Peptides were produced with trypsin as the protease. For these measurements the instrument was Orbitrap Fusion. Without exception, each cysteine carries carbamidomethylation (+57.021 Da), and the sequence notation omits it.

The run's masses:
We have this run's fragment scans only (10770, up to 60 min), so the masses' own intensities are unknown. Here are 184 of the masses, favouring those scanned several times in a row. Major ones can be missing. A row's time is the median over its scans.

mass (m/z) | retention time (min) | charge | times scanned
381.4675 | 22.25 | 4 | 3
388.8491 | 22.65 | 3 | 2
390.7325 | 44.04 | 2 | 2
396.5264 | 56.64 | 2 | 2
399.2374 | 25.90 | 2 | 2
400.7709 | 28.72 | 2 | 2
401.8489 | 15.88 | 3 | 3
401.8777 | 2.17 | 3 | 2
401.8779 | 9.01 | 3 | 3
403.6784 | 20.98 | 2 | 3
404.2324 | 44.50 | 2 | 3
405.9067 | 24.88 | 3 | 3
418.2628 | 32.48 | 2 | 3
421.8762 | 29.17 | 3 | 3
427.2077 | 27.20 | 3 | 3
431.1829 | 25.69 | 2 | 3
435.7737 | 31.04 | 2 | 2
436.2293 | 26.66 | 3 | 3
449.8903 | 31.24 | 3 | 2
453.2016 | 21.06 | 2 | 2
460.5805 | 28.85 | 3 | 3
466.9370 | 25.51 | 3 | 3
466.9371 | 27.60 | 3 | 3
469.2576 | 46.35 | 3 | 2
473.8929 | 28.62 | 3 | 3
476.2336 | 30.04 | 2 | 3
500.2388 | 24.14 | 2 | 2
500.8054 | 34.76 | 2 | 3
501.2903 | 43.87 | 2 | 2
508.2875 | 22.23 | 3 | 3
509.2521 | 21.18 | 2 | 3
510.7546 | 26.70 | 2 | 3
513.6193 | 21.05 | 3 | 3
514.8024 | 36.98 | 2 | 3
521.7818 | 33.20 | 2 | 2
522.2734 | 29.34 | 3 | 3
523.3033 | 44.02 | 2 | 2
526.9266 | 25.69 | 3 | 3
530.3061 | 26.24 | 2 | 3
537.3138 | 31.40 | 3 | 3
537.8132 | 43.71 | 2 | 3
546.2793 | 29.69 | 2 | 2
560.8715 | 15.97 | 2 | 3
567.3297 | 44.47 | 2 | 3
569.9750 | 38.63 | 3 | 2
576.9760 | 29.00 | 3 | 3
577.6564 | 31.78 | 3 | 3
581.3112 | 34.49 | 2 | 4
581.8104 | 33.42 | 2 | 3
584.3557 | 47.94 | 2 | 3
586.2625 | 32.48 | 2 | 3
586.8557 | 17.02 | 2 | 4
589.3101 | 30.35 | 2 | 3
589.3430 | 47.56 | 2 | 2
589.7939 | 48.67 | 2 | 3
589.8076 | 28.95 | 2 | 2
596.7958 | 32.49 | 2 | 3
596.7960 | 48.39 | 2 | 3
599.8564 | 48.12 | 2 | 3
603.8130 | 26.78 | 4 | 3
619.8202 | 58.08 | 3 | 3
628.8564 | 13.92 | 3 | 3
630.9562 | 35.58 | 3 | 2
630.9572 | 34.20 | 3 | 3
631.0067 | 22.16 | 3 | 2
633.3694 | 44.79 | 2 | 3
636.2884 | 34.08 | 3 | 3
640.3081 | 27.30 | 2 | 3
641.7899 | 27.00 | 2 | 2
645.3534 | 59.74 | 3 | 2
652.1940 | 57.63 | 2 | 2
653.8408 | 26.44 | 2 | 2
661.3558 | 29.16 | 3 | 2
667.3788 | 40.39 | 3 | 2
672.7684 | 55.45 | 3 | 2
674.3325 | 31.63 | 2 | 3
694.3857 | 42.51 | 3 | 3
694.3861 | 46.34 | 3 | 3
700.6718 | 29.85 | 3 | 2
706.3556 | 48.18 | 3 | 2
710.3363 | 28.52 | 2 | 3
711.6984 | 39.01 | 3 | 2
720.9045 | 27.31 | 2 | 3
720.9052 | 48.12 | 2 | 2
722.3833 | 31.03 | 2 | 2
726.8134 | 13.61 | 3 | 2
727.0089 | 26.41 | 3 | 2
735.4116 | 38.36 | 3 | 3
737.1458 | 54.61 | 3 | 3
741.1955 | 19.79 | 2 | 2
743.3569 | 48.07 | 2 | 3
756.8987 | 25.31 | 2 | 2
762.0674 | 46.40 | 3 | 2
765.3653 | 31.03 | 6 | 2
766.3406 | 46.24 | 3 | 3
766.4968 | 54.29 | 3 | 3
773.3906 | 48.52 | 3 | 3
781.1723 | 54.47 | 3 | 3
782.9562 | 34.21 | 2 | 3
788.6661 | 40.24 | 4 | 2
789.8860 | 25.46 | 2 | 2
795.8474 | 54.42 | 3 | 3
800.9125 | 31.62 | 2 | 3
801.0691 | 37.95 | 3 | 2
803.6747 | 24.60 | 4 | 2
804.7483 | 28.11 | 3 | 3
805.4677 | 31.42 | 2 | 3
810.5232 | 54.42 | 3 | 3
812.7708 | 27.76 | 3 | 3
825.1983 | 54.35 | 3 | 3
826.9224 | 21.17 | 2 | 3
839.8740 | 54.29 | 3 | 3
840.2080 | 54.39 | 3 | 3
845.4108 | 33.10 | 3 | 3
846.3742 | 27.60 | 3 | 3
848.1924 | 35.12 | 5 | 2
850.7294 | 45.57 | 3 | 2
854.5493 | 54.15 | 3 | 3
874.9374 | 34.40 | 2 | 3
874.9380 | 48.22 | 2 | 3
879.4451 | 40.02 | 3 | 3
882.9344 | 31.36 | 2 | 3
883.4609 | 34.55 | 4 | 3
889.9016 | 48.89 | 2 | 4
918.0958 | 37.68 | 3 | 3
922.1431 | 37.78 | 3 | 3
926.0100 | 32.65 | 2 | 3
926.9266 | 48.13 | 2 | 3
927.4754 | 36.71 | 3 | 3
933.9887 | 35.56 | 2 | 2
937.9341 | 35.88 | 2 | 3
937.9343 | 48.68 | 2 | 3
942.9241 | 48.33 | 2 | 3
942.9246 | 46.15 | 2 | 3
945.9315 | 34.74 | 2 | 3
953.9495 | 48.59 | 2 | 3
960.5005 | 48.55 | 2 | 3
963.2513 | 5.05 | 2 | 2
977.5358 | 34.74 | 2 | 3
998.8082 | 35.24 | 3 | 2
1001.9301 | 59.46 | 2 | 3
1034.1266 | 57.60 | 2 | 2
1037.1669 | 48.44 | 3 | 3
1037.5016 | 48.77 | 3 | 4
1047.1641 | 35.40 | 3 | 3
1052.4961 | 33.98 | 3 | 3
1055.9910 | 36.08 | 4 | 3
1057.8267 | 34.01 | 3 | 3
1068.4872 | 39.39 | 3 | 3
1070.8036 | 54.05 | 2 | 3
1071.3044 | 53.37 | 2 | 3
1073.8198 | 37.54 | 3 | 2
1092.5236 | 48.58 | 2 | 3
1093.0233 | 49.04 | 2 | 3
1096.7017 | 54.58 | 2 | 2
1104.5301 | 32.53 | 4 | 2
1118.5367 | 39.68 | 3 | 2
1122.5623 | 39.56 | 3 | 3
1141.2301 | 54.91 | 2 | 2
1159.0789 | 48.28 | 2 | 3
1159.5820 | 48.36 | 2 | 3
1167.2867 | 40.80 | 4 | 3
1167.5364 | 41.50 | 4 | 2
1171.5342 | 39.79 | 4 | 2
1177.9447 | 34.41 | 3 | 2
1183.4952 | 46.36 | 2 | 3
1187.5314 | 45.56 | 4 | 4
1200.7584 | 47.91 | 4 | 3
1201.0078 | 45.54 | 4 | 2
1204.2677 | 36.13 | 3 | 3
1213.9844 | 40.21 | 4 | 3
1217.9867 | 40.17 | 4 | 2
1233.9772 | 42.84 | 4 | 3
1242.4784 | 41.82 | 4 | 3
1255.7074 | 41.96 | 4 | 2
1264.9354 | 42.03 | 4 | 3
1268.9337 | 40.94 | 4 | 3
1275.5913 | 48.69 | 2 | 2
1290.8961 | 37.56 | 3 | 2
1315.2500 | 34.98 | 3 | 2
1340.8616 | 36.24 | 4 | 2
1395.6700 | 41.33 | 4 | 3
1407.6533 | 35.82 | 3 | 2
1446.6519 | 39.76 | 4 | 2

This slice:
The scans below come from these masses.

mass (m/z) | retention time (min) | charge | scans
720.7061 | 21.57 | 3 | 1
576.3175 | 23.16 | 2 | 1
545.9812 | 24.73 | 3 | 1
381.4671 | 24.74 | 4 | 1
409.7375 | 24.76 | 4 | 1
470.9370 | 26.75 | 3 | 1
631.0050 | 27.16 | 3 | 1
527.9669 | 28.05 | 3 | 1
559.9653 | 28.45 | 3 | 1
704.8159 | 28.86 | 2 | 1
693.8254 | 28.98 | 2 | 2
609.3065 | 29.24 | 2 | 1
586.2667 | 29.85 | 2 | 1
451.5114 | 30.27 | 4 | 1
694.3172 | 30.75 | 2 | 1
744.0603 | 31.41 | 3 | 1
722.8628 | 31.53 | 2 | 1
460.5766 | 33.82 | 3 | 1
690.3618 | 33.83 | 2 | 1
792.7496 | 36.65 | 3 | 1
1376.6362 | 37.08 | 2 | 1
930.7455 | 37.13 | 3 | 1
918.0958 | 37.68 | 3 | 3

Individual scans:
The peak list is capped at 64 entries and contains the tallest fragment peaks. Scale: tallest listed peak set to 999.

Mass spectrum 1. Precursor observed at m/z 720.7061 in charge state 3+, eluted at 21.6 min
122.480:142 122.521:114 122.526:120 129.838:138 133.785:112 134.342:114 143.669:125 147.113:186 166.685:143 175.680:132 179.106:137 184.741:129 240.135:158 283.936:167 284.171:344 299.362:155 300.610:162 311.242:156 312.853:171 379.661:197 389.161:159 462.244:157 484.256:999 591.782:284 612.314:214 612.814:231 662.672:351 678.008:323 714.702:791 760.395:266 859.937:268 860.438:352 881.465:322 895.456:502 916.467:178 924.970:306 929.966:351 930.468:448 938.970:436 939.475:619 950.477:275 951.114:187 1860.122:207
Likeliest peptide: TRQNRPVDQQPQAAQASHK 0.90
Fragment assignments:
122.480 142 ?
122.521 114 ?
122.526 120 ?
129.838 138 ?
133.785 112 ?
134.342 114 ?
143.669 125 ?
147.113 186 y1
166.685 143 ?
175.680 132 ?
179.106 137 ?
184.741 129 ?
240.135 158 ?
283.936 167 ?
284.171 344 y2
299.362 155 ?
300.610 162 ?
311.242 156 ?
312.853 171 ?
379.661 197 ?
389.161 159 ?
462.244 157 ?
484.256 999 b8^2
591.782 284 ?
612.314 214 b10^2
612.814 231 b10^2 isotope
662.672 351 ?
678.008 323 ?
714.702 791 p-H2O^3
760.395 266 b13^2
859.937 268 b15^2
860.438 352 b15^2 isotope
881.465 322 ?
895.456 502 b16^2
916.467 178 ?
924.970 306 ?
929.966 351 b17-H2O^2
930.468 448 b17-H2O^2 isotope
938.970 436 b17^2
939.475 619 b17^2 isotope
950.477 275 b8-NH3
951.114 187 ?
1860.122 207 ?

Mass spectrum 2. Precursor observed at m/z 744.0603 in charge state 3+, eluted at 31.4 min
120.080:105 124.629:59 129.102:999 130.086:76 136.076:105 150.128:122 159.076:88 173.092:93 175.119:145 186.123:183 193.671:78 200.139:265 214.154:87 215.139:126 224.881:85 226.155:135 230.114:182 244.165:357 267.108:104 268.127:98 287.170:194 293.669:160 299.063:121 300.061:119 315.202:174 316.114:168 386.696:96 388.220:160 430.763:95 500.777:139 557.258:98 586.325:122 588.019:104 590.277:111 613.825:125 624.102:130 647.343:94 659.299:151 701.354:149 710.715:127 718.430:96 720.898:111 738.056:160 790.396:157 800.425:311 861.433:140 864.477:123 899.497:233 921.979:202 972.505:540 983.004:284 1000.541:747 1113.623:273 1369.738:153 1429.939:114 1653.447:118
Likeliest peptide: no confident match

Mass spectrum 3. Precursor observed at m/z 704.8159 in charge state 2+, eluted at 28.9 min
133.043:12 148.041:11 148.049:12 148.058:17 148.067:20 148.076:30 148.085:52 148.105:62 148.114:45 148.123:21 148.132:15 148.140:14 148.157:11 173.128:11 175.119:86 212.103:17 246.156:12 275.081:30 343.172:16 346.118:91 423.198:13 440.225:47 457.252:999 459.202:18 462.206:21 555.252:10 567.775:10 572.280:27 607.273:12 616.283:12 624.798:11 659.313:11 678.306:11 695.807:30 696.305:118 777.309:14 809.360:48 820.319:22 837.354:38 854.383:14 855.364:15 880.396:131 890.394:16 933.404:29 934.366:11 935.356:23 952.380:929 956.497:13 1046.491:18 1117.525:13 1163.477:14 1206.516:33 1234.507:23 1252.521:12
Likeliest peptide: CNAIINEDPNAR and a sodium ion in place of a proton (+21.982 Da), position not fixed by the fragments 0.90
Fragment assignments:
133.043 12 a1
148.041 11 ?
148.049 12 ?
148.058 17 ?
148.067 20 ?
148.076 30 ?
148.085 52 ?
148.105 62 ?
148.114 45 ?
148.123 21 ?
148.132 15 ?
148.140 14 ?
148.157 11 ?
173.128 11 ?
175.119 86 y1
212.103 17 internal-PN
246.156 12 y2
275.081 30 b2
343.172 16 y3-NH3
346.118 91 b3
423.198 13 ?
440.225 47 y4-NH3
457.252 999 y4
459.202 18 b4
462.206 21 ?
555.252 10 ?
567.775 10 y10^2
572.280 27 b5
607.273 12 ?
616.283 12 y11-NH3^2
624.798 11 y11^2
659.313 11 ?
678.306 11 ?
695.807 30 p-H2O^2
696.305 118 p-NH3^2
777.309 14 ?
809.360 48 a7
820.319 22 b7-NH3
837.354 38 b7
854.383 14 ?
855.364 15 ?
880.396 131 ?
890.394 16 ?
933.404 29 y8-NH3
934.366 11 b8-H2O
935.356 23 b8-NH3
952.380 929 b8
956.497 13 ?
1046.491 18 y9-NH3
1117.525 13 y10-NH3
1163.477 14 b10
1206.516 33 a11
1234.507 23 b11
1252.521 12 ?

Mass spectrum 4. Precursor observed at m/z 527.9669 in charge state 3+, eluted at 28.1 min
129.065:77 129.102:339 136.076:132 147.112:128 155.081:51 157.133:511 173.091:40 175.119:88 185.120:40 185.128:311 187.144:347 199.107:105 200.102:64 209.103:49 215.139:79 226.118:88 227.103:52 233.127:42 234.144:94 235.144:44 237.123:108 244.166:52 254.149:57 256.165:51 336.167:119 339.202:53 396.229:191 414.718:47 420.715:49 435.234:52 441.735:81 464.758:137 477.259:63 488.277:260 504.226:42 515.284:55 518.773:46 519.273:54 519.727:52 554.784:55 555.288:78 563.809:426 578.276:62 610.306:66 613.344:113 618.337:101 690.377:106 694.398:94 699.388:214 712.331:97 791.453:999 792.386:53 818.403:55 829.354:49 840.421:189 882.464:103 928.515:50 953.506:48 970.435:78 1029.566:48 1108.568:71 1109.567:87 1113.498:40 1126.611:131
Likeliest peptide: ALATVPTHPPTHALR 0.99
Fragment assignments:
129.065 77 ?
129.102 339 ?
136.076 132 ?
147.112 128 ?
155.081 51 internal-AT-H2O
157.133 511 a2
173.091 40 internal-AT
175.119 88 y1
185.120 40 ?
185.128 311 b2
187.144 347 ?
199.107 105 internal-PT
200.102 64 ?
209.103 49 internal-HA
215.139 79 ?
226.118 88 ?
227.103 52 ?
233.127 42 ?
234.144 94 ?
235.144 44 ?
237.123 108 ?
244.166 52 ?
254.149 57 ?
256.165 51 b3
336.167 119 internal-PTH
339.202 53 b4-H2O
396.229 191 b8^2
414.718 47 ?
420.715 49 ?
435.234 52 internal-VPTH
441.735 81 ?
464.758 137 y8^2
477.259 63 ?
488.277 260 ?
504.226 42 ?
515.284 55 y9^2
518.773 46 ?
519.273 54 ?
519.727 52 ?
554.784 55 ?
555.288 78 ?
563.809 426 y10^2
578.276 62 ?
610.306 66 ?
613.344 113 y11^2
618.337 101 ?
690.377 106 y13-H2O^2
694.398 94 y6
699.388 214 y13^2
712.331 97 ?
791.453 999 ?
792.386 53 ?
818.403 55 ?
829.354 49 ?
840.421 189 ?
882.464 103 ?
928.515 50 y8
953.506 48 ?
970.435 78 ?
1029.566 48 y9
1108.568 71 ?
1109.567 87 ?
1113.498 40 ?
1126.611 131 y10

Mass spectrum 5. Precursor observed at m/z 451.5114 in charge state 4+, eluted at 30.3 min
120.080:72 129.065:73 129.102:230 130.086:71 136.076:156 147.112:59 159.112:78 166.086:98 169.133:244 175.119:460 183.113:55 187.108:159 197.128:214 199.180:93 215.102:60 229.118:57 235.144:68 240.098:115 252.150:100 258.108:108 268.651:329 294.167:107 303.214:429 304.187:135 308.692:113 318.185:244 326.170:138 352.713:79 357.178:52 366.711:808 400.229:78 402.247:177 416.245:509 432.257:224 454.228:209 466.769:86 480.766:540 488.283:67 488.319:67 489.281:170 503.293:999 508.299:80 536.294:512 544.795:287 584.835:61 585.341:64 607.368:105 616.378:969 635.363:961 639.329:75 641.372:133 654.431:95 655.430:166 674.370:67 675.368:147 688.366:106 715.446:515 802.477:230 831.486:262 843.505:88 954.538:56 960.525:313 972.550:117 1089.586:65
Likeliest peptide: HRIEVPVEQVLAEKR 0.99
Fragment assignments:
120.080 72 ?
129.065 73 ?
129.102 230 ?
130.086 71 ?
136.076 156 ?
147.112 59 ?
159.112 78 ?
166.086 98 ?
169.133 244 internal-VP-CO
175.119 460 y1
183.113 55 ?
187.108 159 ?
197.128 214 internal-VP
199.180 93 ?
215.102 60 ?
229.118 57 internal-EV
235.144 68 ?
240.098 115 internal-EQ-H2O
252.150 100 y4^2
258.108 108 internal-EQ
268.651 329 b4^2
294.167 107 b2
303.214 429 y2
304.187 135 ?
308.692 113 y5^2
318.185 244 b5^2
326.170 138 internal-EVP
352.713 79 ?
357.178 52 internal-VEQ
366.711 808 b6^2
400.229 78 ?
402.247 177 ?
416.245 509 b7^2
432.257 224 y3
454.228 209 internal-PVEQ
466.769 86 ?
480.766 540 b8^2
488.283 67 ?
488.319 67 ?
489.281 170 ?
503.293 999 y4
508.299 80 a4
536.294 512 b4
544.795 287 b9^2
584.835 61 y10^2
585.341 64 y10^2 isotope
607.368 105 a5
616.378 969 y5
635.363 961 b5
639.329 75 ?
641.372 133 ?
654.431 95 ?
655.430 166 ?
674.370 67 ?
675.368 147 ?
688.366 106 ?
715.446 515 y6
802.477 230 ?
831.486 262 b7
843.505 88 y7
954.538 56 y8-H2O
960.525 313 b8
972.550 117 y8
1089.586 65 ?

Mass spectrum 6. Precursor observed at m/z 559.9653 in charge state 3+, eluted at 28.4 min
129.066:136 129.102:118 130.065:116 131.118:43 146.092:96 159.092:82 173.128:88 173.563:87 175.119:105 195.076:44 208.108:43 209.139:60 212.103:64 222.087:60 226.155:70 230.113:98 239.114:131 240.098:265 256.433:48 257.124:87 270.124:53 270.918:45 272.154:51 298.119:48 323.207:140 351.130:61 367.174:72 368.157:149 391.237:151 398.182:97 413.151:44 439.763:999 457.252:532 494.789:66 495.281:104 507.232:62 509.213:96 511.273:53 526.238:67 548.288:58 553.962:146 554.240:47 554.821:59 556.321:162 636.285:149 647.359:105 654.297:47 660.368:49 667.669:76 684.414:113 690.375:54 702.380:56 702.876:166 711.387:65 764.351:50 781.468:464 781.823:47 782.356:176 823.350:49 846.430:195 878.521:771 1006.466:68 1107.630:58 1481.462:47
Likeliest peptide: QQQWTQPPKVPQGR 0.99
Fragment assignments:
129.066 136 ?
129.102 118 ?
130.065 116 ?
131.118 43 ?
146.092 96 ?
159.092 82 W immonium
173.128 88 ?
173.563 87 ?
175.119 105 y1
195.076 44 ?
208.108 43 ?
209.139 60 ?
212.103 64 internal-TQ-H2O
222.087 60 ?
226.155 70 internal-PK
230.113 98 internal-TQ
239.114 131 b2-H2O
240.098 265 b2-NH3
256.433 48 ?
257.124 87 b2
270.124 53 ?
270.918 45 ?
272.154 51 ?
298.119 48 ?
323.207 140 internal-PPK
351.130 61 ?
367.174 72 b3-H2O
368.157 149 b3-NH3
391.237 151 y7^2
398.182 97 ?
413.151 44 ?
439.763 999 y8^2
457.252 532 y4
494.789 66 ?
495.281 104 y9-NH3^2
507.232 62 ?
509.213 96 ?
511.273 53 ?
526.238 67 ?
548.288 58 ?
553.962 146 p-H2O^3
554.240 47 b4-NH3
554.821 59 ?
556.321 162 y5
636.285 149 ?
647.359 105 y11^2
654.297 47 b5-H2O
660.368 49 ?
667.669 76 ?
684.414 113 y6
690.375 54 ?
702.380 56 y12-H2O^2
702.876 166 y12-NH3^2
711.387 65 y12^2
764.351 50 ?
781.468 464 y7
781.823 47 ?
782.356 176 b6-H2O
823.350 49 ?
846.430 195 ?
878.521 771 y8
1006.466 68 ?
1107.630 58 y10
1481.462 47 ?

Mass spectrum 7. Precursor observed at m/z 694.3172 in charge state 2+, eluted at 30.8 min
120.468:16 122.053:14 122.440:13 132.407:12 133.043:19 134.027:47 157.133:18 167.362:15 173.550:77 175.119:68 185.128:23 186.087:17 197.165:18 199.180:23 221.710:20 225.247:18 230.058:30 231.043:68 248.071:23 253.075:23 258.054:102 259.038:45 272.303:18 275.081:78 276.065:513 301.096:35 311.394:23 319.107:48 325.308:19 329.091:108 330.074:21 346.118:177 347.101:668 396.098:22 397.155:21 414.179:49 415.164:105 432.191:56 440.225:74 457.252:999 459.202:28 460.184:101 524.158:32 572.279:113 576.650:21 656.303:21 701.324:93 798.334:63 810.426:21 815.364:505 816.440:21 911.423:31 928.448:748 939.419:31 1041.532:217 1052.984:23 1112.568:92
Likeliest peptide: CN[Deamidated]AIINEDPNAR 0.99
Fragment assignments:
120.468 16 ?
122.053 14 ?
122.440 13 ?
132.407 12 ?
133.043 19 a1
134.027 47 ?
157.133 18 internal-AI-CO
167.362 15 ?
173.550 77 ?
175.119 68 y1
185.128 23 internal-AI
186.087 17 internal-NA
197.165 18 ?
199.180 23 ?
221.710 20 ?
225.247 18 ?
230.058 30 ?
231.043 68 ?
248.071 23 a2
253.075 23 ?
258.054 102 b2-H2O
259.038 45 b2-NH3
272.303 18 ?
275.081 78 ?
276.065 513 b2
301.096 35 ?
311.394 23 ?
319.107 48 a3
325.308 19 ?
329.091 108 b3-H2O
330.074 21 b3-NH3
346.118 177 ?
347.101 668 b3
396.098 22 ?
397.155 21 ?
414.179 49 ?
415.164 105 ?
432.191 56 a4
440.225 74 y4-NH3
457.252 999 y4
459.202 28 ?
460.184 101 b4
524.158 32 ?
572.279 113 y5
576.650 21 ?
656.303 21 ?
701.324 93 y6
798.334 63 ?
810.426 21 ?
815.364 505 y7
816.440 21 ?
911.423 31 y8-NH3
928.448 748 y8
939.419 31 ?
1041.532 217 y9
1052.984 23 ?
1112.568 92 y10

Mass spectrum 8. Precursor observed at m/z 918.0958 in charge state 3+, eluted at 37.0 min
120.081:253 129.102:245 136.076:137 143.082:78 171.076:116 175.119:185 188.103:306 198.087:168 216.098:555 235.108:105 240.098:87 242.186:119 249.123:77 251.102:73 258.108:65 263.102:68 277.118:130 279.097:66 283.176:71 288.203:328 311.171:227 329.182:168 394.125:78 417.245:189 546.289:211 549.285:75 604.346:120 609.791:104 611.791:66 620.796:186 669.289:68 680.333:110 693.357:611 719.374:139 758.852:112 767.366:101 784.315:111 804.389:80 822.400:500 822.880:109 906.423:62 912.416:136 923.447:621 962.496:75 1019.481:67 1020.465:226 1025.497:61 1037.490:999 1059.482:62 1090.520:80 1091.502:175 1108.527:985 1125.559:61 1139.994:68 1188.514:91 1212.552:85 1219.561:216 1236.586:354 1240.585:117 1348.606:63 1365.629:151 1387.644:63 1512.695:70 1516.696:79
Likeliest peptide: NTLKFDKDYDFEQANTEFEELR 0.99
Fragment assignments:
120.081 253 F immonium
129.102 245 ?
136.076 137 Y immonium
143.082 78 ?
171.076 116 ?
175.119 185 y1
188.103 306 a2
198.087 168 b2-H2O
216.098 555 b2
235.108 105 internal-FD-CO
240.098 87 internal-EQ-H2O
242.186 119 internal-LK
249.123 77 internal-FE-CO
251.102 73 internal-DY-CO
258.108 65 internal-EQ
263.102 68 internal-FD
277.118 130 internal-FE
279.097 66 internal-DY
283.176 71 ?
288.203 328 y2
311.171 227 b3-H2O
329.182 168 b3
394.125 78 internal-DYD
417.245 189 y3
546.289 211 y4
549.285 75 ?
604.346 120 b5
609.791 104 y10-H2O^2
611.791 66 b10-H2O^2
620.796 186 b10^2
669.289 68 ?
680.333 110 ?
693.357 611 y5
719.374 139 b6
758.852 112 b12^2
767.366 101 ?
784.315 111 ?
804.389 80 y6-H2O
822.400 500 y6
822.880 109 b13^2
906.423 62 y7-NH3
912.416 136 p-NH3^3
923.447 621 y7
962.496 75 b8
1019.481 67 y8-H2O
1020.465 226 y8-NH3
1025.497 61 ?
1037.490 999 y8
1059.482 62 ?
1090.520 80 y9-H2O
1091.502 175 y9-NH3
1108.527 985 y9
1125.559 61 b9
1139.994 68 y18-NH3^2
1188.514 91 ?
1212.552 85 y19^2
1219.561 216 y10-NH3
1236.586 354 y10
1240.585 117 b10
1348.606 63 y11-NH3
1365.629 151 y11
1387.644 63 b11
1512.695 70 y12
1516.696 79 b12

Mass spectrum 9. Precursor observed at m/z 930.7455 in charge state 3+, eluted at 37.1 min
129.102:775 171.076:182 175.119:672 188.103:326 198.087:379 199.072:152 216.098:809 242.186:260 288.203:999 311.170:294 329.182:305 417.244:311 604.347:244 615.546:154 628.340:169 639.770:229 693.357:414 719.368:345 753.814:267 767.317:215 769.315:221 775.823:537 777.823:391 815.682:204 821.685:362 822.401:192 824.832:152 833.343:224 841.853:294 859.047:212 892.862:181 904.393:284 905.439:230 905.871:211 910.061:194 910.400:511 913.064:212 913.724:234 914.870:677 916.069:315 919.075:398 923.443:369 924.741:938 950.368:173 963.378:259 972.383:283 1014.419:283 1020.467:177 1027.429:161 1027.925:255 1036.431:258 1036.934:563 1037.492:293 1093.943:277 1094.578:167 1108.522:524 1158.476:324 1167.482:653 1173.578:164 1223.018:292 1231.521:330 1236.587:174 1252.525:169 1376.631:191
Compared with scan 8, this peptide measures about 37.95 Da heavier. The peaks in common include scan 8's y2, y3, y5, y6, y7, y8, y9 and y10. Moved by the same mass, divided by the ion's charge: scan 8's b12^2 to 777.823, b13^2 to 841.853, y19^2 to 1231.521.
Likeliest peptide: NTLKFDKDYDFEQANTEFEELR + a calcium ion in place of two protons (+37.947 Da) (site open) 0.90
Fragment assignments:
129.102 775 ?
171.076 182 ?
175.119 672 y1
188.103 326 a2
198.087 379 b2-H2O
199.072 152 b2-NH3
216.098 809 b2
242.186 260 internal-LK
288.203 999 y2
311.170 294 b3-H2O
329.182 305 b3
417.244 311 y3
604.347 244 b5
615.546 154 ?
628.340 169 ?
639.770 229 ?
693.357 414 y5
719.368 345 b6
753.814 267 ?
767.317 215 y12-NH3^2
769.315 221 b12-NH3^2
775.823 537 y12^2
777.823 391 b12^2
815.682 204 ?
821.685 362 ?
822.401 192 y6
824.832 152 y13-NH3^2
833.343 224 y13^2
841.853 294 b13^2
859.047 212 y20^3
892.862 181 ?
904.393 284 ?
905.439 230 y7-H2O
905.871 211 y14-H2O^2
910.061 194 ?
910.400 511 ?
913.064 212 ?
913.724 234 ?
914.870 677 y14^2
916.069 315 ?
919.075 398 ?
923.443 369 y7
924.741 938 p-H2O^3
950.368 173 ?
963.378 259 y15-H2O^2
972.383 283 y15^2
1014.419 283 ?
1020.467 177 y8-NH3
1027.429 161 y16-H2O^2
1027.925 255 y16-NH3^2
1036.431 258 y16^2
1036.934 563 y16^2 isotope
1037.492 293 y8
1093.943 277 y17^2
1094.578 167 ?
1108.522 524 y9
1158.476 324 y18-H2O^2
1167.482 653 y18^2
1173.578 164 ?
1223.018 292 y19-NH3^2
1231.521 330 y19^2
1236.587 174 y10
1252.525 169 ?
1376.631 191 ?

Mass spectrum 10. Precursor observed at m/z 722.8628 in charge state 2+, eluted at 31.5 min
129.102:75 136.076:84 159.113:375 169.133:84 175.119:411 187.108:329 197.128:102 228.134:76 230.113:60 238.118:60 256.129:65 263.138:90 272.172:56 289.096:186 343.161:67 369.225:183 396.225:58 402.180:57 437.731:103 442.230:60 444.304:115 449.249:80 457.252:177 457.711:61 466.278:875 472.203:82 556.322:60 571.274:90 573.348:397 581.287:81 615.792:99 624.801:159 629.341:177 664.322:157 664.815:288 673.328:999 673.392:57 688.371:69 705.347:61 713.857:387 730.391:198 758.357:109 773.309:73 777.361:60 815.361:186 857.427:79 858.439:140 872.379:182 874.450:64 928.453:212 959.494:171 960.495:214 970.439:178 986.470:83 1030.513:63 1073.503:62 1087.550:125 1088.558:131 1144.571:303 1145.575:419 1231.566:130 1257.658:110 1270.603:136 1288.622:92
Likeliest peptide: VPSASEWDELRR 0.99
Fragment assignments:
129.102 75 ?
136.076 84 ?
159.113 375 ?
169.133 84 a2
175.119 411 y1
187.108 329 ?
197.128 102 b2
228.134 76 ?
230.113 60 ?
238.118 60 internal-PSA-H2O
256.129 65 internal-PSA
263.138 90 ?
272.172 56 ?
289.096 186 ?
343.161 67 internal-PSAS
369.225 183 ?
396.225 58 ?
402.180 57 ?
437.731 103 y6^2
442.230 60 b5
444.304 115 y3
449.249 80 ?
457.252 177 ?
457.711 61 ?
466.278 875 ?
472.203 82 internal-PSASE
556.322 60 y4-NH3
571.274 90 b6
573.348 397 y4
581.287 81 y9^2
615.792 99 y10-H2O^2
624.801 159 y10^2
629.341 177 ?
664.322 157 y11-H2O^2
664.815 288 y11-NH3^2
673.328 999 y11^2
673.392 57 ?
688.371 69 y5
705.347 61 ?
713.857 387 p-H2O^2
730.391 198 ?
758.357 109 ?
773.309 73 ?
777.361 60 ?
815.361 186 ?
857.427 79 y6-NH3
858.439 140 ?
872.379 182 b8
874.450 64 y6
928.453 212 ?
959.494 171 ?
960.495 214 ?
970.439 178 ?
986.470 83 y7-NH3
1030.513 63 ?
1073.503 62 y8-NH3
1087.550 125 ?
1088.558 131 ?
1144.571 303 ?
1145.575 419 ?
1231.566 130 y10-NH3
1257.658 110 ?
1270.603 136 b11
1288.622 92 ?

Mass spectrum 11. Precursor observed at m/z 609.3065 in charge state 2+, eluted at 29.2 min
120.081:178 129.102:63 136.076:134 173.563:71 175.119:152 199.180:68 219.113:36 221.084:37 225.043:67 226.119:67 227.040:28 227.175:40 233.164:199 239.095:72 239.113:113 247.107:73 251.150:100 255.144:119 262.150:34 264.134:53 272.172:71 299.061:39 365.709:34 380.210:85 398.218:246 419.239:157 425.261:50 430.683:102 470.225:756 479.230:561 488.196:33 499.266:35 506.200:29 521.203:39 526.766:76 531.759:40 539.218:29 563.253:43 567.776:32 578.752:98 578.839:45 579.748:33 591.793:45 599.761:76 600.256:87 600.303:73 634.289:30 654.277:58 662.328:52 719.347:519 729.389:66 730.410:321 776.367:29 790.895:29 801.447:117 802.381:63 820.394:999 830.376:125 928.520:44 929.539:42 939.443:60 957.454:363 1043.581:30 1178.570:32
Likeliest peptide: FLHTGNEFPR 0.99
Fragment assignments:
120.081 178 F immonium
129.102 63 ?
136.076 134 ?
173.563 71 ?
175.119 152 y1
199.180 68 ?
219.113 36 ?
221.084 37 ?
225.043 67 ?
226.119 67 ?
227.040 28 ?
227.175 40 ?
233.164 199 a2
239.095 72 ?
239.113 113 internal-HT
247.107 73 ?
251.150 100 internal-LH
255.144 119 y2-NH3
262.150 34 ?
264.134 53 ?
272.172 71 y2
299.061 39 ?
365.709 34 ?
380.210 85 b3-H2O
398.218 246 b3
419.239 157 y3
425.261 50 ?
430.683 102 ?
470.225 756 y8-H2O^2
479.230 561 y8^2
488.196 33 ?
499.266 35 b4
506.200 29 ?
521.203 39 ?
526.766 76 y9-H2O^2
531.759 40 ?
539.218 29 ?
563.253 43 ?
567.776 32 ?
578.752 98 ?
578.839 45 ?
579.748 33 ?
591.793 45 ?
599.761 76 ?
600.256 87 ?
600.303 73 p-H2O^2
634.289 30 ?
654.277 58 ?
662.328 52 y5
719.347 519 y6
729.389 66 ?
730.410 321 ?
776.367 29 ?
790.895 29 ?
801.447 117 ?
802.381 63 y7-H2O
820.394 999 y7
830.376 125 ?
928.520 44 ?
929.539 42 ?
939.443 60 y8-H2O
957.454 363 y8
1043.581 30 ?
1178.570 32 ?

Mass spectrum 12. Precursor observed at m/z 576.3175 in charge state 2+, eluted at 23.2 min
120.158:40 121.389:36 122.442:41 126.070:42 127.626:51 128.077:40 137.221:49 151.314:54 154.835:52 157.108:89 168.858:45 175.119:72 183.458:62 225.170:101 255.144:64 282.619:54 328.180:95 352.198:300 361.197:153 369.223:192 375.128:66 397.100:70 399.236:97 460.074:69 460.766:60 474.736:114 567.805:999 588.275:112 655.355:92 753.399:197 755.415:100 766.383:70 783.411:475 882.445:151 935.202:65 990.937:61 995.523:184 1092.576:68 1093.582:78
Likeliest peptide: RLEGAQQPPR 0.99
Fragment assignments:
120.158 40 ?
121.389 36 ?
122.442 41 ?
126.070 42 ?
127.626 51 ?
128.077 40 ?
137.221 49 ?
151.314 54 ?
154.835 52 ?
157.108 89 y1-H2O
168.858 45 ?
175.119 72 y1
183.458 62 ?
225.170 101 ?
255.144 64 y2-NH3
282.619 54 ?
328.180 95 b6^2
352.198 300 y3-NH3
361.197 153 ?
369.223 192 y3
375.128 66 ?
397.100 70 ?
399.236 97 b3
460.074 69 ?
460.766 60 ?
474.736 114 ?
567.805 999 p-NH3^2
588.275 112 ?
655.355 92 b6
753.399 197 y7
755.415 100 a7
766.383 70 b7-NH3
783.411 475 b7
882.445 151 y8
935.202 65 ?
990.937 61 ?
995.523 184 y9
1092.576 68 ?
1093.582 78 ?

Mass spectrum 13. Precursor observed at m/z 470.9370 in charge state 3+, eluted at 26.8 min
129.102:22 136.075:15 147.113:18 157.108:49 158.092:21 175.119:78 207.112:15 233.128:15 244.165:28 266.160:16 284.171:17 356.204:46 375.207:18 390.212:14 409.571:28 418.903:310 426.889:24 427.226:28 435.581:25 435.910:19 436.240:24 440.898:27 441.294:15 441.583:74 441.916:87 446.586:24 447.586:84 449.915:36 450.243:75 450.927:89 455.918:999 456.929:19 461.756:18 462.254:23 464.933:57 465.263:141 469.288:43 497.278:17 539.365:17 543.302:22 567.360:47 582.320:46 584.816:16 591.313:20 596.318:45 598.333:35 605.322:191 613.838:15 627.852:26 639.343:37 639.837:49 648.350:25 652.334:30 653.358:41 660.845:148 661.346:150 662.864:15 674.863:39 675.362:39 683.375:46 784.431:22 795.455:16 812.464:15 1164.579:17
Likeliest peptide: RQALESSLQLHK at M+1 0.50
Fragment assignments:
129.102 22 y1-H2O
136.075 15 ?
147.113 18 y1
157.108 49 ?
158.092 21 ?
175.119 78 ?
207.112 15 ?
233.128 15 ?
244.165 28 ?
266.160 16 y2-H2O
284.171 17 y2
356.204 46 b3
375.207 18 ?
390.212 14 ?
409.571 28 ?
418.903 310 ?
426.889 24 ?
427.226 28 ?
435.581 25 ?
435.910 19 ?
436.240 24 ?
440.898 27 ?
441.294 15 a4
441.583 74 ?
441.916 87 ?
446.586 24 ?
447.586 84 ?
449.915 36 ?
450.243 75 ?
450.927 89 ?
455.918 999 ?
456.929 19 ?
461.756 18 ?
462.254 23 y8-H2O^2
464.933 57 ?
465.263 141 ?
469.288 43 b4
497.278 17 ?
539.365 17 ?
543.302 22 ?
567.360 47 ?
582.320 46 ?
584.816 16 ?
591.313 20 ?
596.318 45 ?
598.333 35 b5
605.322 191 ?
613.838 15 ?
627.852 26 ?
639.343 37 ?
639.837 49 ?
648.350 25 ?
652.334 30 ?
653.358 41 ?
660.845 148 ?
661.346 150 ?
662.864 15 ?
674.863 39 ?
675.362 39 ?
683.375 46 ?
784.431 22 ?
795.455 16 ?
812.464 15 y7
1164.579 17 ?

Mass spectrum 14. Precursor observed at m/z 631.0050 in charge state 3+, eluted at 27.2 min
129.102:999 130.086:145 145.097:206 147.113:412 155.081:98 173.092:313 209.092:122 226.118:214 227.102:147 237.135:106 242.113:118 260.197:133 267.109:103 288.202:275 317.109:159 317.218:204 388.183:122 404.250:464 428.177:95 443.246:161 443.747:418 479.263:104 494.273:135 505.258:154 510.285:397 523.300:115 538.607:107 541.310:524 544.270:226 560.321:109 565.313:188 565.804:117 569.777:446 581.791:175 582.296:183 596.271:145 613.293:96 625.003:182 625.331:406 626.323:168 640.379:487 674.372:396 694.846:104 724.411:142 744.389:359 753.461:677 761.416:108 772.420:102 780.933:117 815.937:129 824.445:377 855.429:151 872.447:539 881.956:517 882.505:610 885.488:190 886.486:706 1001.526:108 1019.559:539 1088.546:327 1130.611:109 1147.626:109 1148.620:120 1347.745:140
Likeliest peptide: KDSNVSIQHEIVHSGLK 0.99
Fragment assignments:
129.102 999 y1-H2O
130.086 145 y1-NH3
145.097 206 ?
147.113 412 y1
155.081 98 ?
173.092 313 ?
209.092 122 ?
226.118 214 b2-H2O
227.102 147 b2-NH3
237.135 106 internal-VH
242.113 118 ?
260.197 133 y2
267.109 103 internal-HE
288.202 275 ?
317.109 159 internal-DSN
317.218 204 y3
388.183 122 internal-SNVS
404.250 464 y4
428.177 95 b4-NH3
443.246 161 ?
443.747 418 ?
479.263 104 internal-HEIV
494.273 135 ?
505.258 154 b9^2
510.285 397 y9^2
523.300 115 y5-H2O
538.607 107 ?
541.310 524 y5
544.270 226 b5
560.321 109 ?
565.313 188 y10-H2O^2
565.804 117 y10-NH3^2
569.777 446 b10^2
581.791 175 ?
582.296 183 ?
596.271 145 ?
613.293 96 b6-H2O
625.003 182 p-H2O^3
625.331 406 p-NH3^3
626.323 168 b11^2
640.379 487 y6
674.372 396 y12^2
694.846 104 ?
724.411 142 ?
744.389 359 b7
753.461 677 y7
761.416 108 ?
772.420 102 y14-NH3^2
780.933 117 y14^2
815.937 129 y15-NH3^2
824.445 377 y15^2
855.429 151 b8-NH3
872.447 539 b8
881.956 517 y16^2
882.505 610 y8
885.488 190 ?
886.486 706 ?
1001.526 108 ?
1019.559 539 y9
1088.546 327 ?
1130.611 109 ?
1147.626 109 y10
1148.620 120 y10 isotope
1347.745 140 y12

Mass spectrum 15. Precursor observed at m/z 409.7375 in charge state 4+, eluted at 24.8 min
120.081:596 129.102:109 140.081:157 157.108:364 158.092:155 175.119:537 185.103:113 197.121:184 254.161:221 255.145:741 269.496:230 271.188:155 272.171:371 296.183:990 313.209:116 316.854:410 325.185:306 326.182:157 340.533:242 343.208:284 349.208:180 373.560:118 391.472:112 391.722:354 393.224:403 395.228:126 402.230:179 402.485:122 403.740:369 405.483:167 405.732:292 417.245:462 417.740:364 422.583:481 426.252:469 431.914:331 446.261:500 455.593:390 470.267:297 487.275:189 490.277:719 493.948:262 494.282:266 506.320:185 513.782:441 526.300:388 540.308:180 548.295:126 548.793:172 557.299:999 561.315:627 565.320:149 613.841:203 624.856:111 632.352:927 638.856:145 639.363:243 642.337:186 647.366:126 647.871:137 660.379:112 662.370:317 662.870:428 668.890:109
Likeliest peptide: RRPLSSHR[Methyl]AAFAPR 0.90
Fragment assignments:
120.081 596 F immonium
129.102 109 ?
140.081 157 ?
157.108 364 b2^2
158.092 155 y1-NH3
175.119 537 y1
185.103 113 ?
197.121 184 b3-NH3^2
254.161 221 y2-H2O
255.145 741 y2-NH3
269.496 230 ?
271.188 155 ?
272.171 371 y2
296.183 990 b2-NH3
313.209 116 b2
316.854 410 ?
325.185 306 ?
326.182 157 y3-NH3
340.533 242 ?
343.208 284 y3
349.208 180 b6^2
373.560 118 ?
391.472 112 ?
391.722 354 ?
393.224 403 y7-NH3^2
395.228 126 ?
402.230 179 ?
402.485 122 ?
403.740 369 ?
405.483 167 p-NH3^4
405.732 292 p-NH3^4 isotope
417.245 462 ?
417.740 364 b7^2
422.583 481 ?
426.252 469 ?
431.914 331 b11^3
446.261 500 ?
455.593 390 b12^3
470.267 297 y8^2
487.275 189 ?
490.277 719 y4
493.948 262 y13^3
494.282 266 b8-NH3^2
506.320 185 b4-NH3
513.782 441 y9^2
526.300 388 ?
540.308 180 ?
548.295 126 y10-H2O^2
548.793 172 y10-H2O^2 isotope
557.299 999 y10^2
561.315 627 y5
565.320 149 b10-NH3^2
613.841 203 y11^2
624.856 111 ?
632.352 927 y6
638.856 145 b11-NH3^2
639.363 243 ?
642.337 186 ?
647.366 126 b11^2
647.871 137 b11^2 isotope
660.379 112 ?
662.370 317 y12^2
662.870 428 y12^2 isotope
668.890 109 ?

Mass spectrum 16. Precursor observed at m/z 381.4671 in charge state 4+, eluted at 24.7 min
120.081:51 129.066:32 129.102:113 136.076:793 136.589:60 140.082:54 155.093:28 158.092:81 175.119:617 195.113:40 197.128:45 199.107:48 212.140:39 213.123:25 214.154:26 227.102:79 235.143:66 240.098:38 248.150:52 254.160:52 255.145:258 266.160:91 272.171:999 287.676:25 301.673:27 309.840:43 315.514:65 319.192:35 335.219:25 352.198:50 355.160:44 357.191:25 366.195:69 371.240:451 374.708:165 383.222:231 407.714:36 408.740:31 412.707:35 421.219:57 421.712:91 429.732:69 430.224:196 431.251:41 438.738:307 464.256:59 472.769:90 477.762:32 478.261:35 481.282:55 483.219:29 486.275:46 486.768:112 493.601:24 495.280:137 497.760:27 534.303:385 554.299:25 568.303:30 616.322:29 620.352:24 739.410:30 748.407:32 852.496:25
Likeliest peptide: HKKPEQQLYVPR 0.99
Fragment assignments:
120.081 51 ?
129.066 32 ?
129.102 113 ?
136.076 793 Y immonium
136.589 60 y2^2
140.082 54 ?
155.093 28 ?
158.092 81 y1-NH3
175.119 617 y1
195.113 40 ?
197.128 45 internal-VP
199.107 48 internal-PE-CO
212.140 39 ?
213.123 25 ?
214.154 26 ?
227.102 79 internal-PE
235.143 66 ?
240.098 38 ?
248.150 52 b2-H2O
254.160 52 y2-H2O
255.145 258 y2-NH3
266.160 91 b2
272.171 999 y2
287.676 25 ?
301.673 27 b5-H2O^2
309.840 43 ?
315.514 65 ?
319.192 35 ?
335.219 25 ?
352.198 50 ?
355.160 44 internal-PEQ
357.191 25 ?
366.195 69 b6-NH3^2
371.240 451 y3
374.708 165 b6^2
383.222 231 ?
407.714 36 ?
408.740 31 ?
412.707 35 ?
421.219 57 ?
421.712 91 ?
429.732 69 b7-H2O^2
430.224 196 b7-NH3^2
431.251 41 ?
438.738 307 b7^2
464.256 59 ?
472.769 90 ?
477.762 32 ?
478.261 35 ?
481.282 55 ?
483.219 29 internal-PEQQ
486.275 46 b8-H2O^2
486.768 112 b8-NH3^2
493.601 24 ?
495.280 137 b8^2
497.760 27 ?
534.303 385 y4
554.299 25 ?
568.303 30 b9-NH3^2
616.322 29 ?
620.352 24 b5
739.410 30 ?
748.407 32 b6
852.496 25 ?

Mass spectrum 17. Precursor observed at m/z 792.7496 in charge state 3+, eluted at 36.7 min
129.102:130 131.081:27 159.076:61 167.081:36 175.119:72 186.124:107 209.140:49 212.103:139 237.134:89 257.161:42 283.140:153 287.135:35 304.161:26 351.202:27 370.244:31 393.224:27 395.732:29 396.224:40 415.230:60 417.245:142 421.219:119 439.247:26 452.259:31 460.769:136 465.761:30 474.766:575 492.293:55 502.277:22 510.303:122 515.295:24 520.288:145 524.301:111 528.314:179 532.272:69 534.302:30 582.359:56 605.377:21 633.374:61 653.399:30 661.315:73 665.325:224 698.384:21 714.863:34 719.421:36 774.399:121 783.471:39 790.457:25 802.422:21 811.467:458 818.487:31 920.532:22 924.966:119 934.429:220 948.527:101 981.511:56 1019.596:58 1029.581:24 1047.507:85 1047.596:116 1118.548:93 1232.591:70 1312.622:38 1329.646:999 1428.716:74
Likeliest peptide: ASAGKLPSVHVPNALCLEDLER 0.99
Fragment assignments:
129.102 130 ?
131.081 27 a2
159.076 61 b2
167.081 36 ?
175.119 72 y1
186.124 107 internal-GK
209.140 49 internal-VH-CO
212.103 139 b3-H2O
237.134 89 internal-VH
257.161 42 internal-AGK
283.140 153 internal-PNA
287.135 35 b4
304.161 26 y2
351.202 27 ?
370.244 31 internal-AGKL
393.224 27 ?
395.732 29 ?
396.224 40 internal-PNAL
415.230 60 b5
417.245 142 y3
421.219 119 internal-PSVH
439.247 26 ?
452.259 31 ?
460.769 136 ?
465.761 30 b10-H2O^2
474.766 575 b10^2
492.293 55 ?
502.277 22 ?
510.303 122 b6-H2O
515.295 24 b11-H2O^2
520.288 145 internal-PSVHV
524.301 111 b11^2
528.314 179 b6
532.272 69 y4
534.302 30 ?
582.359 56 ?
605.377 21 ?
633.374 61 ?
653.399 30 ?
661.315 73 y5
665.325 224 y11^2
698.384 21 ?
714.863 34 y12^2
719.421 36 ?
774.399 121 y6
783.471 39 a9
790.457 25 ?
802.422 21 ?
811.467 458 b9
818.487 31 ?
920.532 22 a10
924.966 119 y16^2
934.429 220 y7
948.527 101 b10
981.511 56 y17^2
1019.596 58 a11
1029.581 24 b11-H2O
1047.507 85 y8
1047.596 116 b11
1118.548 93 y9
1232.591 70 y10
1312.622 38 y11-NH3
1329.646 999 y11
1428.716 74 y12

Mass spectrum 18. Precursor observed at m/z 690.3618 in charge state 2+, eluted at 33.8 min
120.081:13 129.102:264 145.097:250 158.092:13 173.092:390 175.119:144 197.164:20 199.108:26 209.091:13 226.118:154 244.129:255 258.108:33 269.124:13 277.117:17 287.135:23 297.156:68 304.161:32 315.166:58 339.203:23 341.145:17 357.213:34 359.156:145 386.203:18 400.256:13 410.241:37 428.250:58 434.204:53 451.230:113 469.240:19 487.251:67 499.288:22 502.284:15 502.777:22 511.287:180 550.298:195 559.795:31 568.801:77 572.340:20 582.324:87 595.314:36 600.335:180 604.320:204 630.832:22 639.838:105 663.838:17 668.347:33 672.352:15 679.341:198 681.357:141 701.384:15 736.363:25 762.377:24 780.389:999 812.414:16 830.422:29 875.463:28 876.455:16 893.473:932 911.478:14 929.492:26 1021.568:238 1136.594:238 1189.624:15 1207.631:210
Likeliest peptide: TAADKLTEVFER 0.99
Fragment assignments:
120.081 13 F immonium
129.102 264 ?
145.097 250 a2
158.092 13 y1-NH3
173.092 390 b2
175.119 144 y1
197.164 20 ?
199.108 26 ?
209.091 13 ?
226.118 154 b3-H2O
244.129 255 b3
258.108 33 internal-AAD
269.124 13 ?
277.117 17 internal-FE
287.135 23 y2-NH3
297.156 68 ?
304.161 32 y2
315.166 58 internal-ADK
339.203 23 ?
341.145 17 b4-H2O
357.213 34 internal-DKL
359.156 145 b4
386.203 18 internal-AADK
400.256 13 ?
410.241 37 ?
428.250 58 internal-ADKL
434.204 53 y3-NH3
451.230 113 y3
469.240 19 b5-H2O
487.251 67 b5
499.288 22 ?
502.284 15 y8-H2O^2
502.777 22 y8-NH3^2
511.287 180 y8^2
550.298 195 y4
559.795 31 y9-H2O^2
568.801 77 y9^2
572.340 20 a6
582.324 87 b6-H2O
595.314 36 y10-H2O^2
600.335 180 b6
604.320 204 y10^2
630.832 22 y11-H2O^2
639.838 105 y11^2
663.838 17 ?
668.347 33 ?
672.352 15 ?
679.341 198 y5
681.357 141 p-H2O^2
701.384 15 b7
736.363 25 ?
762.377 24 y6-H2O
780.389 999 y6
812.414 16 b8-H2O
830.422 29 b8
875.463 28 y7-H2O
876.455 16 ?
893.473 932 y7
911.478 14 b9-H2O
929.492 26 b9
1021.568 238 y8
1136.594 238 y9
1189.624 15 y10-H2O
1207.631 210 y10

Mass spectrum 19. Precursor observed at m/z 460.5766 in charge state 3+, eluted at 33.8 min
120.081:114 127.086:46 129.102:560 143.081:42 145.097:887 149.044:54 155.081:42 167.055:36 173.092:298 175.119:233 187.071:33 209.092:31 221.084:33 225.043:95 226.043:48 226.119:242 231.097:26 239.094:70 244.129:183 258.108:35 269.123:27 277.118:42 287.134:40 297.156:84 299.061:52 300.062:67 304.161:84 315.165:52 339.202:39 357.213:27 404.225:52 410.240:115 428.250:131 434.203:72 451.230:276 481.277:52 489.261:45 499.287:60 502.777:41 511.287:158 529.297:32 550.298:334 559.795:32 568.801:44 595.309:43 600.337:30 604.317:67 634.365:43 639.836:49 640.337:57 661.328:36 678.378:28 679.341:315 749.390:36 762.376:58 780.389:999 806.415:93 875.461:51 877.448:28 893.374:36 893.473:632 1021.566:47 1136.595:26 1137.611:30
Same neutral mass as scan 18, in a different charge state and at about the same time. Recurring here: scan 18's y6, y7, y8, y8^2, y9, y9^2, y10^2 and y11^2.
Likeliest peptide: TAADKLTEVFER 0.99
Fragment assignments:
120.081 114 F immonium
127.086 46 ?
129.102 560 ?
143.081 42 internal-AA
145.097 887 a2
149.044 54 ?
155.081 42 b2-H2O
167.055 36 ?
173.092 298 b2
175.119 233 y1
187.071 33 internal-AD
209.092 31 ?
221.084 33 ?
225.043 95 ?
226.043 48 ?
226.119 242 y3^2
231.097 26 internal-TE
239.094 70 ?
244.129 183 b3
258.108 35 internal-AAD
269.123 27 ?
277.118 42 internal-FE
287.134 40 y2-NH3
297.156 84 ?
299.061 52 ?
300.062 67 ?
304.161 84 y2
315.165 52 internal-ADK
339.202 39 ?
357.213 27 internal-DKL
404.225 52 ?
410.240 115 ?
428.250 131 internal-ADKL
434.203 72 y3-NH3
451.230 276 y3
481.277 52 ?
489.261 45 ?
499.287 60 ?
502.777 41 y8-NH3^2
511.287 158 y8^2
529.297 32 ?
550.298 334 y4
559.795 32 y9-H2O^2
568.801 44 y9^2
595.309 43 y10-H2O^2
600.337 30 b6
604.317 67 y10^2
634.365 43 ?
639.836 49 y11^2
640.337 57 y11^2 isotope
661.328 36 y5-H2O
678.378 28 ?
679.341 315 y5
749.390 36 ?
762.376 58 y6-H2O
780.389 999 y6
806.415 93 ?
875.461 51 y7-H2O
877.448 28 ?
893.374 36 ?
893.473 632 y7
1021.566 47 y8
1136.595 26 y9
1137.611 30 ?

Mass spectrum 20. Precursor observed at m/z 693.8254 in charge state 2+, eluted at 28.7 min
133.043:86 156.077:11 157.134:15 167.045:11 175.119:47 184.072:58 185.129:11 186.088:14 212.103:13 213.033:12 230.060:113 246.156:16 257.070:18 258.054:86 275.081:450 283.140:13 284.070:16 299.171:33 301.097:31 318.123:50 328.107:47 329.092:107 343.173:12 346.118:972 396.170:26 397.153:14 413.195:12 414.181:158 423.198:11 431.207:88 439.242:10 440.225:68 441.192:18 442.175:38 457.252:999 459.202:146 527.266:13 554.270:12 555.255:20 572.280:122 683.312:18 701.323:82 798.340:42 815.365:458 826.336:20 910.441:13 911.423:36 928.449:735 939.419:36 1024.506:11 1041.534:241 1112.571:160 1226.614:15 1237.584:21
Compared with scan 7, this peptide measures about 0.98 Da lighter. Recurring here: that scan's y1, y4, y6, y8, y9 and y10. Moved by the same mass: scan 7's b2 to 275.081, b3 to 346.118, b4 to 459.202.
Likeliest peptide: CNAIINEDPNAR 0.99
Fragment assignments:
133.043 86 a1
156.077 11 ?
157.134 15 internal-AI-CO
167.045 11 ?
175.119 47 y1
184.072 58 ?
185.129 11 internal-AI
186.088 14 internal-NA
212.103 13 internal-PN
213.033 12 ?
230.060 113 ?
246.156 16 y2
257.070 18 b2-H2O
258.054 86 b2-NH3
275.081 450 b2
283.140 13 internal-PNA
284.070 16 ?
299.171 33 internal-NAI
301.097 31 ?
318.123 50 a3
328.107 47 b3-H2O
329.092 107 b3-NH3
343.173 12 y3-NH3
346.118 972 b3
396.170 26 ?
397.153 14 ?
413.195 12 ?
414.181 158 ?
423.198 11 ?
431.207 88 a4
439.242 10 y4-H2O
440.225 68 y4-NH3
441.192 18 b4-H2O
442.175 38 b4-NH3
457.252 999 y4
459.202 146 b4
527.266 13 ?
554.270 12 b5-H2O
555.255 20 b5-NH3
572.280 122 ?
683.312 18 y6-H2O
701.323 82 y6
798.340 42 b7-NH3
815.365 458 b7
826.336 20 ?
910.441 13 y8-H2O
911.423 36 y8-NH3
928.449 735 y8
939.419 36 ?
1024.506 11 y9-NH3
1041.534 241 y9
1112.571 160 y10
1226.614 15 y11
1237.584 21 ?

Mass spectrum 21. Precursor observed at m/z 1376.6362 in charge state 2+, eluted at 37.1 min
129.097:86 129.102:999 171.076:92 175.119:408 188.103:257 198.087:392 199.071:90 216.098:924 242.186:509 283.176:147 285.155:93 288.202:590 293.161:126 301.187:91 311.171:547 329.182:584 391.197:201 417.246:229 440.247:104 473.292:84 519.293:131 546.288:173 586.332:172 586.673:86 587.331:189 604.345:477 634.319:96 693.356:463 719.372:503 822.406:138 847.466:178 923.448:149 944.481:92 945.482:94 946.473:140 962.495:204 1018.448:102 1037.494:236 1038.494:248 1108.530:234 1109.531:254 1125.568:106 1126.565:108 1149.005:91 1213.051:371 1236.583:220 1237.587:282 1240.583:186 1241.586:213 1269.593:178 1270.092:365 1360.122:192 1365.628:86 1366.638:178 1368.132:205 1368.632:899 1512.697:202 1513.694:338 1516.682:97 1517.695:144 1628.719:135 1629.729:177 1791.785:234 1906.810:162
Same neutral mass as scan 8, at another charge and at about the same time. Shared peaks include that scan's y5, y6, y7, y8, y9, y10, y11 and y12.
Likeliest peptide: NTLKFDKDYDFEQANTEFEELR 0.99
Fragment assignments:
129.097 86 ?
129.102 999 ?
171.076 92 ?
175.119 408 y1
188.103 257 a2
198.087 392 b2-H2O
199.071 90 b2-NH3
216.098 924 b2
242.186 509 internal-LK
283.176 147 ?
285.155 93 ?
288.202 590 y2
293.161 126 ?
301.187 91 a3
311.171 547 b3-H2O
329.182 584 b3
391.197 201 internal-KFD
417.246 229 y3
440.247 104 b4-NH3
473.292 84 ?
519.293 131 internal-KFDK
546.288 173 y4
586.332 172 b5-H2O
586.673 86 ?
587.331 189 ?
604.345 477 b5
634.319 96 ?
693.356 463 y5
719.372 503 b6
822.406 138 y6
847.466 178 b7
923.448 149 y7
944.481 92 b8-H2O
945.482 94 b8-H2O isotope
946.473 140 ?
962.495 204 b8
1018.448 102 ?
1037.494 236 y8
1038.494 248 y8 isotope
1108.530 234 y9
1109.531 254 y9 isotope
1125.568 106 b9
1126.565 108 b9 isotope
1149.005 91 ?
1213.051 371 ?
1236.583 220 y10
1237.587 282 y10 isotope
1240.583 186 b10
1241.586 213 b10 isotope
1269.593 178 ?
1270.092 365 ?
1360.122 192 ?
1365.628 86 y11
1366.638 178 ?
1368.132 205 p-NH3^2
1368.632 899 ?
1512.697 202 y12
1513.694 338 y12 isotope
1516.682 97 b12
1517.695 144 b12 isotope
1628.719 135 ?
1629.729 177 ?
1791.785 234 ?
1906.810 162 ?

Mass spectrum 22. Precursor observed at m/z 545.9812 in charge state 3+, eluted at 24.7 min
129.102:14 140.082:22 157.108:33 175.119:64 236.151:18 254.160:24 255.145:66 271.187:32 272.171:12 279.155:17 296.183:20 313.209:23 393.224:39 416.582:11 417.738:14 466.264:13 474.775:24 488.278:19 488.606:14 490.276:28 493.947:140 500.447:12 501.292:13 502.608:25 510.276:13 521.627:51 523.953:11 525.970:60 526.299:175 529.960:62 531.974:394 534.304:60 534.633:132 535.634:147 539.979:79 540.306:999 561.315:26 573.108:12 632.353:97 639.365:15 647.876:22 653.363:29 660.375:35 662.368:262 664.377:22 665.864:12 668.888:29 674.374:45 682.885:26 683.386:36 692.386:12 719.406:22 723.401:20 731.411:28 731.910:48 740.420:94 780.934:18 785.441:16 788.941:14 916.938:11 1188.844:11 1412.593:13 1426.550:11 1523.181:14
Same neutral mass as scan 15, at another charge and at about the same time. The peaks in common include that scan's b7^2, y1, y2, y4, y5, y6, y12^2 and y13^3.
Likeliest peptide: RRPLSSHR[Methyl]AAFAPR 0.90
Fragment assignments:
129.102 14 ?
140.082 22 ?
157.108 33 b2^2
175.119 64 y1
236.151 18 ?
254.160 24 y2-H2O
255.145 66 y2-NH3
271.187 32 ?
272.171 12 y2
279.155 17 ?
296.183 20 b2-NH3
313.209 23 b2
393.224 39 y7-NH3^2
416.582 11 ?
417.738 14 b7^2
466.264 13 ?
474.775 24 ?
488.278 19 ?
488.606 14 ?
490.276 28 y4
493.947 140 y13^3
500.447 12 ?
501.292 13 ?
502.608 25 ?
510.276 13 ?
521.627 51 ?
523.953 11 ?
525.970 60 ?
526.299 175 ?
529.960 62 ?
531.974 394 ?
534.304 60 ?
534.633 132 ?
535.634 147 ?
539.979 79 p-H2O^3
540.306 999 p-NH3^3
561.315 26 y5
573.108 12 ?
632.353 97 y6
639.365 15 ?
647.876 22 ?
653.363 29 y12-H2O^2
660.375 35 ?
662.368 262 y12^2
664.377 22 ?
665.864 12 ?
668.888 29 ?
674.374 45 b12-NH3^2
682.885 26 b12^2
683.386 36 b12^2 isotope
692.386 12 internal-PLSSHR[Methyl]
719.406 22 ?
723.401 20 ?
731.411 28 b13^2
731.910 48 y13-NH3^2
740.420 94 y13^2
780.934 18 ?
785.441 16 y7-NH3
788.941 14 ?
916.938 11 ?
1188.844 11 ?
1412.593 13 ?
1426.550 11 ?
1523.181 14 ?

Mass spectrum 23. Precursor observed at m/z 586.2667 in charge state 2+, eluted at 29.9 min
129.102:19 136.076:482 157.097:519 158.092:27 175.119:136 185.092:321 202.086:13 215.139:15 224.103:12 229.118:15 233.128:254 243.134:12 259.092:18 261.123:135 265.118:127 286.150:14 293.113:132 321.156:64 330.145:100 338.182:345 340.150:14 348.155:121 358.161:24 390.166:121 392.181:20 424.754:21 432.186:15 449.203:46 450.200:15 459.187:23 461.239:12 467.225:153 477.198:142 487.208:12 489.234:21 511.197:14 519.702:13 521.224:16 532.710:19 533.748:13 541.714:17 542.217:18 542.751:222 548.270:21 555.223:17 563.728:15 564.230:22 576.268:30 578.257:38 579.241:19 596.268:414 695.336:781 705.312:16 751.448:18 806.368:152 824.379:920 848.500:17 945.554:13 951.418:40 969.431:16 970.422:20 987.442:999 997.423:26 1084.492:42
Likeliest peptide: SPYEVEEYR 0.99
Fragment assignments:
129.102 19 ?
136.076 482 Y immonium
157.097 519 a2
158.092 27 y1-NH3
175.119 136 y1
185.092 321 b2
202.086 13 ?
215.139 15 ?
224.103 12 ?
229.118 15 internal-EV
233.128 254 internal-PY-CO
243.134 12 ?
259.092 18 internal-EE
261.123 135 internal-PY
265.118 127 internal-YE-CO
286.150 14 ?
293.113 132 internal-YE
321.156 64 y2-NH3
330.145 100 b3-H2O
338.182 345 y2
340.150 14 internal-EVE-H2O
348.155 121 b3
358.161 24 internal-EVE
390.166 121 internal-PYE
392.181 20 internal-YEV
424.754 21 ?
432.186 15 ?
449.203 46 a4
450.200 15 y3-NH3
459.187 23 b4-H2O
461.239 12 ?
467.225 153 y3
477.198 142 b4
487.208 12 ?
489.234 21 internal-PYEV
511.197 14 ?
519.702 13 ?
521.224 16 internal-YEVE
532.710 19 ?
533.748 13 y8-H2O^2
541.714 17 ?
542.217 18 ?
542.751 222 y8^2
548.270 21 a5
555.223 17 ?
563.728 15 ?
564.230 22 ?
576.268 30 b5
578.257 38 y4-H2O
579.241 19 y4-NH3
596.268 414 y4
695.336 781 y5
705.312 16 b6
751.448 18 ?
806.368 152 y6-H2O
824.379 920 y6
848.500 17 ?
945.554 13 ?
951.418 40 ?
969.431 16 y7-H2O
970.422 20 y7-NH3
987.442 999 y7
997.423 26 b8
1084.492 42 y8

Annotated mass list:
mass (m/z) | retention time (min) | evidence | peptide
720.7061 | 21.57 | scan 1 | TRQNRPVDQQPQAAQASHK
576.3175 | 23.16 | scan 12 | RLEGAQQPPR
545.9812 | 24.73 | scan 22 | RRPLSSHR[Methyl]AAFAPR
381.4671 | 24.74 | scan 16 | HKKPEQQLYVPR
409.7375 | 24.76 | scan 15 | RRPLSSHR[Methyl]AAFAPR
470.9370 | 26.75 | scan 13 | RQALESSLQLHK at M+1 (uncertain)
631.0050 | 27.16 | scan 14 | KDSNVSIQHEIVHSGLK
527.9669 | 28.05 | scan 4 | ALATVPTHPPTHALR
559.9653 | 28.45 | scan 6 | QQQWTQPPKVPQGR
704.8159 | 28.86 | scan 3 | CNAIINEDPNAR with a sodium ion in place of a proton (+21.982 Da); the site is not settled
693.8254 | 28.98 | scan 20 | CNAIINEDPNAR
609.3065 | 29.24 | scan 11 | FLHTGNEFPR
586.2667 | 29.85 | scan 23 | SPYEVEEYR
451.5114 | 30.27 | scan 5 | HRIEVPVEQVLAEKR
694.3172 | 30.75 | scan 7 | CN[Deamidated]AIINEDPNAR
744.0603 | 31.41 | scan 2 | not assigned
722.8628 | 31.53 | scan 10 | VPSASEWDELRR
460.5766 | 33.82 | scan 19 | TAADKLTEVFER
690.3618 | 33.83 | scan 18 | TAADKLTEVFER
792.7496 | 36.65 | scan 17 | ASAGKLPSVHVPNALCLEDLER
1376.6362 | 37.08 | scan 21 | NTLKFDKDYDFEQANTEFEELR
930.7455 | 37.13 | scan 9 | NTLKFDKDYDFEQANTEFEELR, carrying a calcium ion in place of two protons (+37.947 Da) at an undetermined site
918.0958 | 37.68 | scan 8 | NTLKFDKDYDFEQANTEFEELR